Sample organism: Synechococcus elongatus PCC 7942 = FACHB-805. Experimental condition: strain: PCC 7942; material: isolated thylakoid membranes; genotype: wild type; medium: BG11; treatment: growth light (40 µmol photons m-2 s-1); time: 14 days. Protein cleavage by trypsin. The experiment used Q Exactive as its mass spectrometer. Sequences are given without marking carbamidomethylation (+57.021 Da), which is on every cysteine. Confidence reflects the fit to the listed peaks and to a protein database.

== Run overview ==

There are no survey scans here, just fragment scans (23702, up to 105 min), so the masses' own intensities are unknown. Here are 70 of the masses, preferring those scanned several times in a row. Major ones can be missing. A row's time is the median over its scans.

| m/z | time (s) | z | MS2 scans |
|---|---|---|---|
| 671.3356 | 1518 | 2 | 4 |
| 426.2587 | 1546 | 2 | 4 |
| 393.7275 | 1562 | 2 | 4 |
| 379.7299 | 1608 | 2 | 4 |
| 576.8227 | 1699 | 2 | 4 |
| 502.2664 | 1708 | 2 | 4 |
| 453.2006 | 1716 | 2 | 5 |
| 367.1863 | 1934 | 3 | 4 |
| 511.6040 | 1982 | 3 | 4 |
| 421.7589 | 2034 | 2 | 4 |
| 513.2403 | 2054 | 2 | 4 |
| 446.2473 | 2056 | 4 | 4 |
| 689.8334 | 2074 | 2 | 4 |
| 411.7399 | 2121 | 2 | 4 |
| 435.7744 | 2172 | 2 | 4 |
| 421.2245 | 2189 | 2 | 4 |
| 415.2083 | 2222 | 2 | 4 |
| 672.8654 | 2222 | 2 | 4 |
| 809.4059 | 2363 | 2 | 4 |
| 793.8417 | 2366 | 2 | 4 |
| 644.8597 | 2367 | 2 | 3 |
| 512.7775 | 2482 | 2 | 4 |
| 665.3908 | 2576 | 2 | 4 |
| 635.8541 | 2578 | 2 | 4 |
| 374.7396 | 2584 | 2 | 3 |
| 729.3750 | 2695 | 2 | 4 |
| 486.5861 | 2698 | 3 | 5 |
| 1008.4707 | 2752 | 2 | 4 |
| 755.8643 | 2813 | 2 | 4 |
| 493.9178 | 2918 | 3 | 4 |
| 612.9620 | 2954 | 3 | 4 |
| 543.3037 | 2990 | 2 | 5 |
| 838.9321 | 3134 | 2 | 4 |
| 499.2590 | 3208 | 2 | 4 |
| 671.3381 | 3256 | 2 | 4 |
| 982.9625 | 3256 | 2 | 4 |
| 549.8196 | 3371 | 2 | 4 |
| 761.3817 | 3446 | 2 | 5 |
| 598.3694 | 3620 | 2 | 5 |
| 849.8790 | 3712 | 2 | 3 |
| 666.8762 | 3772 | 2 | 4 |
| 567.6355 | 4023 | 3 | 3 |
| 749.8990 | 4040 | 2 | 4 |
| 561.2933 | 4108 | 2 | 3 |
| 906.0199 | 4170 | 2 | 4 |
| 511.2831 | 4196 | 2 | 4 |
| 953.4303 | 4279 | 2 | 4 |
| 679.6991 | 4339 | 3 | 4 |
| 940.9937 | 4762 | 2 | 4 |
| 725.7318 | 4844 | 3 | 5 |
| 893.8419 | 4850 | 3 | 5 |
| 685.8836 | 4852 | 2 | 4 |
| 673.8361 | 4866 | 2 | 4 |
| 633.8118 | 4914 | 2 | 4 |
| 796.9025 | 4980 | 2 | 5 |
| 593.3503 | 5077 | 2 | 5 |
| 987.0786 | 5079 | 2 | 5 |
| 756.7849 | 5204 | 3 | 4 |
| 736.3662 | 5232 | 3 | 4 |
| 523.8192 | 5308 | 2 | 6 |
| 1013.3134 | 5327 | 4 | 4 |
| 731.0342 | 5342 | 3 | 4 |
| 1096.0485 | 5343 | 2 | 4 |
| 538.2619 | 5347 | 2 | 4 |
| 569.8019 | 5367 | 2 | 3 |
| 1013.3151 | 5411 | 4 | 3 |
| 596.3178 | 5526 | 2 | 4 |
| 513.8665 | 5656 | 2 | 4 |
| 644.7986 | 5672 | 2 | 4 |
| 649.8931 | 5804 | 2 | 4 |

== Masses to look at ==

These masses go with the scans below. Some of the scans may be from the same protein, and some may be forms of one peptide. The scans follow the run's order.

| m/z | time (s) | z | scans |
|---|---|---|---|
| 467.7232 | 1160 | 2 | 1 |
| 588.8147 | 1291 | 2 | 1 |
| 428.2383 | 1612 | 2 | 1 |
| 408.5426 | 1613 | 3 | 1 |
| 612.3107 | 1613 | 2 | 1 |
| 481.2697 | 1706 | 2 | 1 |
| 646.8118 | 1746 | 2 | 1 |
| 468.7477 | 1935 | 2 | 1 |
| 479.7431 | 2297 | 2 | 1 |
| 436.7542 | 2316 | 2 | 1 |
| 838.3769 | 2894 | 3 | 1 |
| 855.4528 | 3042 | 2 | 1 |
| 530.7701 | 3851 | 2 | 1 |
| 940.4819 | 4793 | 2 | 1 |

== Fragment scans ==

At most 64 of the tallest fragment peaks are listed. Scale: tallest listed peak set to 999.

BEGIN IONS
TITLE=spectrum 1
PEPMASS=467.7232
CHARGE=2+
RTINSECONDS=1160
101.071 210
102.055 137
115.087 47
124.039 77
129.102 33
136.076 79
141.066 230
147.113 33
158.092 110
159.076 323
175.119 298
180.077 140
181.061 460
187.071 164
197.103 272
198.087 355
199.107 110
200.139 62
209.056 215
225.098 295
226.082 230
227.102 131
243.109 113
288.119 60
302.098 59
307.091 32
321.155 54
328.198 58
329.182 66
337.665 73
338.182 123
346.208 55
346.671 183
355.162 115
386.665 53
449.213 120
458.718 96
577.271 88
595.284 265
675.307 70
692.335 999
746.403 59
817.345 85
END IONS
Candidates, best first:
* QNPEQYR (0.65)
* something unlisted (0.35)
From: Protein Thf1 (thf1, Q31MY4), if the peptide is right
Assigned peaks:
692.335: y5
175.119: y1
225.098: b2-H2O
595.284: y4
226.082: b2-NH3
101.071: a1
346.671: y5++
102.055: Imm-E
227.102: internal PE
338.182: y2
449.213: y3-NH3
355.162: internal PEQ
243.109: b2
158.092: y1-NH3
199.107: internal PE-CO
458.718: parent-H2O++
577.271: y4-H2O
136.076: Imm-Y
337.665: y5-H2O++
675.307: y5-NH3
321.155: y2-NH3

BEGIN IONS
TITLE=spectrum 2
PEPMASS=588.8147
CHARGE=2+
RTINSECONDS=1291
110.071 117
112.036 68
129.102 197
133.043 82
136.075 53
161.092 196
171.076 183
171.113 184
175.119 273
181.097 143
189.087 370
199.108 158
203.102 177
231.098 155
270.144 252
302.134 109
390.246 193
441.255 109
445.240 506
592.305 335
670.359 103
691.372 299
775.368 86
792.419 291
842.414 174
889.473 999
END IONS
Candidates, best first:
* TSVPTVSDSKR (0.99)
From: Protein Thf1 (thf1, Q31MY4)
Assigned peaks:
889.473: y8
445.240: y8++
189.087: b2
592.305: y5
691.372: y6
792.419: y7
175.119: y1
270.144: b3-H2O
161.092: a2
390.246: y3
171.113: internal PT-CO
171.076: b2-H2O
199.108: internal PT
181.097: internal PT-H2O
302.134: internal VSD

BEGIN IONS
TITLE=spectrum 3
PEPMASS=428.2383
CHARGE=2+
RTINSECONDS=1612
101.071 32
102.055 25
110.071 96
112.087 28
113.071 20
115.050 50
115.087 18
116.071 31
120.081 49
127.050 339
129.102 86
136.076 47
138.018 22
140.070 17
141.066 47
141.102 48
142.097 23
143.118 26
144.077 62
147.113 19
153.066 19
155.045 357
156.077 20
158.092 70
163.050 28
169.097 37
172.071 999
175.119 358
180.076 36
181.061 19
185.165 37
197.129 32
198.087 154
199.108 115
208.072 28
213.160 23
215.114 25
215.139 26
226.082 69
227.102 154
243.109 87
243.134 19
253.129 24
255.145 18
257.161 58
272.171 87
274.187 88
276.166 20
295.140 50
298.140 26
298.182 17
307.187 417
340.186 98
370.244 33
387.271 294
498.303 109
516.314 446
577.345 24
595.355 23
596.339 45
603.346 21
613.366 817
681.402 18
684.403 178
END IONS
Candidates, best first:
* GNAPELVR (0.99)
From: Protein Thf1 (thf1, Q31MY4)
Assigned peaks:
172.071: b2
613.366: y5
516.314: y4
307.187: y5++
175.119: y1
155.045: b2-NH3
387.271: y3
684.403: y6
227.102: internal PE
199.108: internal PE-CO
498.303: y4-H2O
340.186: internal PEL
274.187: y2
243.109: b3
158.092: y1-NH3
226.082: b3-NH3
144.077: a2
257.161: y2-NH3
141.102: internal AP-CO
596.339: y5-NH3
169.097: internal AP
185.165: internal LV-CO
370.244: y3-NH3
112.087: Imm-R-NH3
298.140: internal APE
215.139: internal EL-CO
102.055: Imm-E
215.114: a3
595.355: y5-H2O
213.160: internal LV
243.134: internal EL
298.182: y5-H2O++

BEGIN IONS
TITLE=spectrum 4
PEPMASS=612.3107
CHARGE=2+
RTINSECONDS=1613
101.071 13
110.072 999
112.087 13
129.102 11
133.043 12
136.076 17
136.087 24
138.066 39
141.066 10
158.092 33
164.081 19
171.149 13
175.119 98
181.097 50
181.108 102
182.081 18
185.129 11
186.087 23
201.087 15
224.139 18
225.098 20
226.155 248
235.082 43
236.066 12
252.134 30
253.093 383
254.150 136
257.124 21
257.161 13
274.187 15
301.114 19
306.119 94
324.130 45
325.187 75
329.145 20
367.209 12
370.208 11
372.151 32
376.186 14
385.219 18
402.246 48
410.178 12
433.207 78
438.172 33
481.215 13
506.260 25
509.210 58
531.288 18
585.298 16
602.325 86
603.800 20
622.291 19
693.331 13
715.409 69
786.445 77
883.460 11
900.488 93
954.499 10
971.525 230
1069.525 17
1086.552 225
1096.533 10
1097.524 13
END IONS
Candidates, best first:
* HDANAIAEQVR (0.99)
From: Protein Thf1 (thf1, Q31MY4)
Assigned peaks:
110.072: Imm-H
253.093: b2
971.525: y9
1086.552: y10
175.119: y1
306.119: b3-H2O
900.488: y8
602.325: y5
786.445: y7
715.409: y6
509.210: b5
402.246: y3
324.130: b3
235.082: b2-H2O
158.092: y1-NH3
438.172: b4
372.151: internal DANA
186.087: internal AN
257.124: internal ANA
225.098: a2
603.800: parent-NH3++
329.145: internal AEQ
622.291: b6
301.114: internal DAN
531.288: y4
385.219: y3-NH3
1069.525: y10-NH3
585.298: y5-NH3
274.187: y2
201.087: internal AE
112.087: Imm-R-NH3
257.161: y2-NH3
693.331: b7
481.215: a5
101.071: Imm-Q
410.178: a4
883.460: y8-NH3
185.129: internal AI
370.208: internal ANAI
954.499: y9-NH3

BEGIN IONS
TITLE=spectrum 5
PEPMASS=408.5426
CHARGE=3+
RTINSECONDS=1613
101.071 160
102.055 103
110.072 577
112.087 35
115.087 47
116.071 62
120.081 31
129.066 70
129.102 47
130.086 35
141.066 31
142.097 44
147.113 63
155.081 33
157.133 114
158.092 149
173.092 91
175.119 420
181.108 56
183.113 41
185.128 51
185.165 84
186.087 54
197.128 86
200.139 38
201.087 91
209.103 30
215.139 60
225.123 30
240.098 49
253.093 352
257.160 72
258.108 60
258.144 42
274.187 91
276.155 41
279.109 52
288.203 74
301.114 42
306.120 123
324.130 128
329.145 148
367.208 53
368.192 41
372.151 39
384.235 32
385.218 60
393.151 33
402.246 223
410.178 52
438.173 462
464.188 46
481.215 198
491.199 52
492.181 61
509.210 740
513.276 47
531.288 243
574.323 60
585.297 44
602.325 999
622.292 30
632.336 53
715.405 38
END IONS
Same neutral mass as scan 4, at another charge and at about the same time. The peaks in common include scan 4's b5, b6, y1, y2, y3, y4, y5 and y6.
Candidates, best first:
* HDANAIAEQVR (0.99)
From: Protein Thf1 (thf1, Q31MY4)
Assigned peaks:
602.325: y5
509.210: b5
110.072: Imm-H
438.173: b4
175.119: y1
253.093: b2
531.288: y4
402.246: y3
481.215: a5
101.071: Imm-Q
158.092: y1-NH3
329.145: internal AEQ
324.130: b3
306.120: b3-H2O
157.133: internal AI-CO
102.055: Imm-E
173.092: internal AE-CO
201.087: internal AE
274.187: y2
257.160: y2-NH3
492.181: b5-NH3
258.108: internal EQ
385.218: y3-NH3
186.087: internal AN
410.178: a4
491.199: b5-H2O
185.128: internal AI
240.098: internal EQ-H2O
513.276: y4-H2O
585.297: y5-NH3
301.114: internal DAN
372.151: internal DANA
715.405: y6
112.087: Imm-R-NH3
384.235: y3-H2O
622.292: b6

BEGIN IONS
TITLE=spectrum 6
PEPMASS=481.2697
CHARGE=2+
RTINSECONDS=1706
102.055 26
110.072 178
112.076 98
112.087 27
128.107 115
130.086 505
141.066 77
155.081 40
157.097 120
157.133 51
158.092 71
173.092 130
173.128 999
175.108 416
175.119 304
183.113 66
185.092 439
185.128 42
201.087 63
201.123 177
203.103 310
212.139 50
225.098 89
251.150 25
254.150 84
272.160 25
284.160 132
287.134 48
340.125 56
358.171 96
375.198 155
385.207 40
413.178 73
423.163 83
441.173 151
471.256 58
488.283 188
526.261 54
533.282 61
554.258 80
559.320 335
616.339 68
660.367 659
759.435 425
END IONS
Candidates, best first:
* TTVTAIAER (0.99)
From: Protein Thf1 (thf1, Q31MY4)
Assigned peaks:
173.128: internal TV-CO
660.367: y6
185.092: b2-H2O
759.435: y7
175.108: a2
559.320: y5
203.103: b2
175.119: y1
488.283: y4
201.123: internal TV
375.198: y3
284.160: b3-H2O
173.092: internal TA
358.171: y3-NH3
254.150: internal VTA-H2O
158.092: y1-NH3
183.113: internal TV-H2O
201.087: internal AE
471.256: y4-NH3
157.133: internal AI-CO
287.134: y2-NH3
185.128: internal AI
155.081: internal TA-H2O
385.207: b4-H2O
112.087: Imm-R-NH3
102.055: Imm-E
272.160: internal VTA

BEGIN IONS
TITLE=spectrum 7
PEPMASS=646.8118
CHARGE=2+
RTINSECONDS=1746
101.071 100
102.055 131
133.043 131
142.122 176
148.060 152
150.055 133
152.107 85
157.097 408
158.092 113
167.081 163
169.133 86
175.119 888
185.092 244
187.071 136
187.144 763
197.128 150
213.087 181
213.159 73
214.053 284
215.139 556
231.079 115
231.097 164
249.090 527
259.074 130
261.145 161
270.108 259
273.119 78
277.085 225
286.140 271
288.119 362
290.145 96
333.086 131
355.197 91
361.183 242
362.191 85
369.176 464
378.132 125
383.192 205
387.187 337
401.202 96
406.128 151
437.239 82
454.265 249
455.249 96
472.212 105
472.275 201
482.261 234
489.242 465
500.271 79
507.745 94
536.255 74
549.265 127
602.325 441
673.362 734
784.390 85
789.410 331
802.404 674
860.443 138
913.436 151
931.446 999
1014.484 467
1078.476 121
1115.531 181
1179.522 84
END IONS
Candidates, best first:
* ITM[Oxidation]EEAIQADR (0.99)
From: Protein Thf1 (thf1, Q31MY4)
Assigned peaks:
931.446: y8
175.119: y1
187.144: a2
673.362: y6
802.404: y7
215.139: b2
249.090: internal TM[Oxidation]
1014.484: y9-CH4SO
489.242: y4
602.325: y5
361.183: y3
277.085: internal M[Oxidation]E
1115.531: y10-CH4SO
913.436: y8-H2O
406.128: internal M[Oxidation]EE
197.128: b2-H2O
187.071: internal AD
102.055: Imm-E
259.074: internal M[Oxidation]E-H2O
378.132: internal TM[Oxidation]E
1078.476: y9
231.079: internal TM[Oxidation]-H2O
158.092: y1-NH3
472.212: y4-NH3
101.071: Imm-Q
290.145: y2
784.390: y7-H2O
1179.522: y10
273.119: y2-NH3

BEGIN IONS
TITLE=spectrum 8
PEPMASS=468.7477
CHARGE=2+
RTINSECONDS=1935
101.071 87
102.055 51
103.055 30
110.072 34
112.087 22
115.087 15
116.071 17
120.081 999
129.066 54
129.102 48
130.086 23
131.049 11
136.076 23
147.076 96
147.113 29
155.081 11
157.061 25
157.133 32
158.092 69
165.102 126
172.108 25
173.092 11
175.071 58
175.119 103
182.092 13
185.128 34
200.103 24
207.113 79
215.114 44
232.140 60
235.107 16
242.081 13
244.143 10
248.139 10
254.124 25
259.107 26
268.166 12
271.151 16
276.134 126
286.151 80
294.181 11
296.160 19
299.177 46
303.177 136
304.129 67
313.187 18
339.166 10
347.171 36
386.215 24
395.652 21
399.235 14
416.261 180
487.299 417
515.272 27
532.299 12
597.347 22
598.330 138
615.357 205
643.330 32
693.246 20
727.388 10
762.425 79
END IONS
Candidates, best first:
* SSFQAIAGR (0.99)
From: Protein Thf1 (thf1, Q31MY4)
Assigned peaks:
120.081: Imm-F
487.299: y5
615.357: y6
416.261: y4
598.330: y6-NH3
303.177: y3
276.134: internal FQ
175.119: y1
147.076: a2
101.071: Imm-Q
286.151: y3-NH3
207.113: internal SF-CO
762.425: y7
158.092: y1-NH3
304.129: b3-H2O
232.140: y2
175.071: b2
129.066: internal AG
215.114: y2-NH3
347.171: internal FQA
185.128: internal AI
157.133: internal AI-CO
157.061: b2-H2O
172.108: internal QA-CO
200.103: internal QA
112.087: Imm-R-NH3
313.187: internal QAI
235.107: internal SF
399.235: y4-NH3
248.139: internal FQ-CO

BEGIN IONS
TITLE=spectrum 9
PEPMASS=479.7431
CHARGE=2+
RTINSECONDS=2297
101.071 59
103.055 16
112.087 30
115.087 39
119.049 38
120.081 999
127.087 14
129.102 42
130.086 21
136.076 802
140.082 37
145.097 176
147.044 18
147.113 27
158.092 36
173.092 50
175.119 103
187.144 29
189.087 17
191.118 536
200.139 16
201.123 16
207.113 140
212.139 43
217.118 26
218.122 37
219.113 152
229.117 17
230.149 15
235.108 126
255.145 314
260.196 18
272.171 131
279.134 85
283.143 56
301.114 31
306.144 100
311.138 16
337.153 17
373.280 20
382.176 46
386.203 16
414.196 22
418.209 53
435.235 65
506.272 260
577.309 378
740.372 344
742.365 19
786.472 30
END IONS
Candidates, best first:
* AFYAAYPR (0.99)
From: Protein Thf1 (thf1, Q31MY4)
Assigned peaks:
120.081: Imm-F
136.076: Imm-Y
191.118: a2
577.309: y5
740.372: y6
255.145: y2-NH3
506.272: y4
219.113: b2
207.113: internal YA-CO
272.171: y2
235.108: internal YA
175.119: y1
306.144: internal YAA
435.235: y3
283.143: internal FY-CO
418.209: y3-NH3
382.176: b3
158.092: y1-NH3
112.087: Imm-R-NH3
311.138: internal FY

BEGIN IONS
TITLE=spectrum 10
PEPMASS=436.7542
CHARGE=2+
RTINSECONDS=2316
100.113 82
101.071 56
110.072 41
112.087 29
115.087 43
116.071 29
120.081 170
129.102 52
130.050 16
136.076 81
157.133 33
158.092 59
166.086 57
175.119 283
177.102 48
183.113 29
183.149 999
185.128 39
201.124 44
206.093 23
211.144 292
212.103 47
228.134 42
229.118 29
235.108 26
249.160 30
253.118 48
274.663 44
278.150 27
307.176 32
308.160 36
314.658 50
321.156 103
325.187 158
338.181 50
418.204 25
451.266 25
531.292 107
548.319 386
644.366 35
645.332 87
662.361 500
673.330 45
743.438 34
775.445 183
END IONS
Candidates, best first:
* PINPLYR (0.99)
From: Protein Thf1 (thf1, Q31MY4)
Assigned peaks:
183.149: a2
662.361: y5
548.319: y4
211.144: b2
175.119: y1
775.445: y6
325.187: b3
531.292: y4-NH3
321.156: y2-NH3
645.332: y5-NH3
136.076: Imm-Y
158.092: y1-NH3
338.181: y2
212.103: internal NP
274.663: y4++
228.134: internal IN
308.160: b3-NH3
307.176: b3-H2O
112.087: Imm-R-NH3
451.266: y3

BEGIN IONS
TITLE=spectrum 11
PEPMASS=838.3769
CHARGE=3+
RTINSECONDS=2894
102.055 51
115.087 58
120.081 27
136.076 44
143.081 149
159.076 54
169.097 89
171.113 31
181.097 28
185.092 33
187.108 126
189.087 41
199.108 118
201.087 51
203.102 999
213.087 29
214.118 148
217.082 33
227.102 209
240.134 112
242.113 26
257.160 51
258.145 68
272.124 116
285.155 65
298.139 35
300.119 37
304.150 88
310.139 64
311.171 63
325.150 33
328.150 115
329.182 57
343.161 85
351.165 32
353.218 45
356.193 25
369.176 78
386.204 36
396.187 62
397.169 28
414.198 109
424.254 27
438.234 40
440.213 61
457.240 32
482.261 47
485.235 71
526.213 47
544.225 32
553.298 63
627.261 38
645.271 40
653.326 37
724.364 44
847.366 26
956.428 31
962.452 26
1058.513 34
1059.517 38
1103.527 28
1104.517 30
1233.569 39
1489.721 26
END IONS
Candidates, best first:
* AAAAEAPAALEASSDNPEPETSETPS (0.90)
From: Protein Thf1 (thf1, Q31MY4)
Assigned peaks:
203.102: y2
227.102: internal PE
143.081: b2
214.118: b3
199.108: internal TP
272.124: internal AAE
328.150: internal PET
240.134: internal APA
414.198: b5
169.097: internal AP
304.150: y3
343.161: internal AAAE
369.176: internal AEAP
485.235: b6
285.155: b4
310.139: internal PET-H2O
311.171: internal APAA
553.298: internal PAALEA
396.187: b5-H2O
115.087: a2
159.076: internal AS
102.055: Imm-E
257.160: a4
201.087: internal AE
482.261: internal PAALE
353.218: internal PAAL
724.364: b9
189.087: internal TS
645.271: internal PETSET
653.326: b8
386.204: a5
298.139: internal EAP
185.092: y2-H2O
217.082: internal SE
544.225: internal PETSE
457.240: a6
171.113: internal TP-CO
181.097: internal TP-H2O
847.366: y8

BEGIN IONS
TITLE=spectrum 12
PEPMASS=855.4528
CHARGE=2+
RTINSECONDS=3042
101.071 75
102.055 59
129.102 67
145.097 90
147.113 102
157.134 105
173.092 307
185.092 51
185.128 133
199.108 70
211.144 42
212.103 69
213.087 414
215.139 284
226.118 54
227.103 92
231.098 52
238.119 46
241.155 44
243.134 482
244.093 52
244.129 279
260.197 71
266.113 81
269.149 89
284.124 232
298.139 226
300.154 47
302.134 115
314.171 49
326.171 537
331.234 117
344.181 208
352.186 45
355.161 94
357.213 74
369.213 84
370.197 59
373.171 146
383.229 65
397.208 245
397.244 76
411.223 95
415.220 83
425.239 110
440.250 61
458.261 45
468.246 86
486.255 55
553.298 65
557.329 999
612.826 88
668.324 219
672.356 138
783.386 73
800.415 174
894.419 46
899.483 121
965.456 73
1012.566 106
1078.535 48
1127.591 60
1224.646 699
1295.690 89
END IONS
Candidates, best first:
* LETAAPDLVQDPEALK (0.99)
From: Protein Thf1 (thf1, Q31MY4)
Assigned peaks:
557.329: y5
1224.646: y11
326.171: b3-H2O
243.134: b2
213.087: internal PD
173.092: internal TA
215.139: a2
244.129: internal TAA
397.208: b4-H2O
284.124: internal APD
298.139: internal PEA
668.324: internal PDLVQD
344.181: b3
800.415: y7
373.171: internal ETAA
672.356: y6
185.128: internal AL
899.483: y8
331.234: y3
302.134: internal ETA
425.239: internal PDLV
1012.566: y9
157.134: internal AL-CO
147.113: y1
411.223: internal PEAL
355.161: internal AAPD
227.103: internal PE
145.097: internal TA-CO
1295.690: y12
612.826: y11++
468.246: b5-H2O
415.220: b4
101.071: Imm-Q
783.386: y7-NH3
260.197: y2
199.108: internal PE-CO
129.102: y1-H2O
553.298: internal PDLVQ
1127.591: y10
102.055: Imm-E
486.255: b5
226.118: internal TAA-H2O
231.098: internal ET
244.093: internal QD
185.092: internal PD-CO
314.171: internal EAL
458.261: a5

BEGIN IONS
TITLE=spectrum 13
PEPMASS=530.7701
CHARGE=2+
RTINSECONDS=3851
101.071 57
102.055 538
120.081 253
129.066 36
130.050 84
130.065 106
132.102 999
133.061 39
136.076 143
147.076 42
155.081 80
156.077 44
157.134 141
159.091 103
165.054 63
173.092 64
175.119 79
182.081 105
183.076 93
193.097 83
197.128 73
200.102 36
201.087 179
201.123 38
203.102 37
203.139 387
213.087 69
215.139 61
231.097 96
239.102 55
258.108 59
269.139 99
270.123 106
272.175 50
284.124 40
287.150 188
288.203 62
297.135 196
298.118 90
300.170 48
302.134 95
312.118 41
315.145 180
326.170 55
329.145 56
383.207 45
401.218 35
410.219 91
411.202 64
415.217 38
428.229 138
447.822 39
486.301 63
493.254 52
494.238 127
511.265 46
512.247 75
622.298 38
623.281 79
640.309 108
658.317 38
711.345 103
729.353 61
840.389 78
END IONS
Candidates, best first:
* QWLTEAEAL (0.99)
From: Protein Thf1 (thf1, Q31MY4)
Assigned peaks:
132.102: y1
102.055: Imm-E
203.139: y2
297.135: b2-H2O
287.150: a2
315.145: b2
201.087: internal EA
428.229: b3
640.309: b5-H2O
159.091: Imm-W
711.345: b6-H2O
231.097: internal TE
302.134: internal TEA
183.076: internal EA-H2O
410.219: b3-H2O
298.118: b2-NH3
840.389: b7-H2O
512.247: b4-NH3
197.128: internal LT-H2O
213.087: internal TE-H2O
173.092: internal EA-CO
411.202: b3-NH3
215.139: internal LT
729.353: b6
101.071: a1
272.175: internal WL-CO
300.170: internal WL
511.265: b4-H2O
383.207: internal WLT-H2O
284.124: internal TEA-H2O
658.317: b5
415.217: internal LTEA
203.102: internal TE-CO
401.218: internal WLT

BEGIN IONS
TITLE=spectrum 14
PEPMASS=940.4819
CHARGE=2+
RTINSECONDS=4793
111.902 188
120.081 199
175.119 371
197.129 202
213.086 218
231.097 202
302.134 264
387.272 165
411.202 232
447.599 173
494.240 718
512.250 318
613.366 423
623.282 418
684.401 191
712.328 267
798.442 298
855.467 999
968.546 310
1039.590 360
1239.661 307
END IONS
Compared with scan 3, the neutral mass is about 1024.49 Da heavier. Shared peaks include scan 3's y1, y3, y5 and y6.
Candidates, best first:
* [Gln->pyro-Glu]-QWLTEAEALGNAPELVR (0.99)
From: Protein Thf1 (thf1, Q31MY4)
Assigned peaks:
855.467: y8
494.240: b4-H2O
613.366: y5
623.282: b5-H2O
175.119: y1
1039.590: y10
512.250: b4
968.546: y9
1239.661: y12
798.442: y7
712.328: b6
302.134: internal TEA
411.202: b3
213.086: internal TE-H2O
231.097: internal TE
684.401: y6
387.272: y3

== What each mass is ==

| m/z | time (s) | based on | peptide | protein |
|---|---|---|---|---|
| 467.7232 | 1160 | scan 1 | QNPEQYR (uncertain) | thf1, if the peptide is right |
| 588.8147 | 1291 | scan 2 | TSVPTVSDSKR | thf1 |
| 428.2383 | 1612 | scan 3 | GNAPELVR | thf1 |
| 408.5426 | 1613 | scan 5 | HDANAIAEQVR | thf1 |
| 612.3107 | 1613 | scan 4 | HDANAIAEQVR | thf1 |
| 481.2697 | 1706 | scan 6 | TTVTAIAER | thf1 |
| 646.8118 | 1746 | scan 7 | ITM[Oxidation]EEAIQADR | thf1 |
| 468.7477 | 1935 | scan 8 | SSFQAIAGR | thf1 |
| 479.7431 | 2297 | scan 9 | AFYAAYPR | thf1 |
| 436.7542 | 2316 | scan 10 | PINPLYR | thf1 |
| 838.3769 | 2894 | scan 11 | AAAAEAPAALEASSDNPEPETSETPS | thf1 |
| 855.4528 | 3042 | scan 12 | LETAAPDLVQDPEALK | thf1 |
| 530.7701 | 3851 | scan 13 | QWLTEAEAL | thf1 |
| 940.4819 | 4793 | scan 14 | [Gln->pyro-Glu]-QWLTEAEALGNAPELVR | thf1 |

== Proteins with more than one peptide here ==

- Scans 2, 3, 4, 5, 6, 7, 8, 9, 10, 11, 12, 13 and 14: 12 peptides of Protein Thf1 (thf1, Q31MY4). These scans cover residues 2-27, 93-103, 112-137, 154-178, 205-215 and 229-254 of its 254 residues. Scan 1 may belong here too.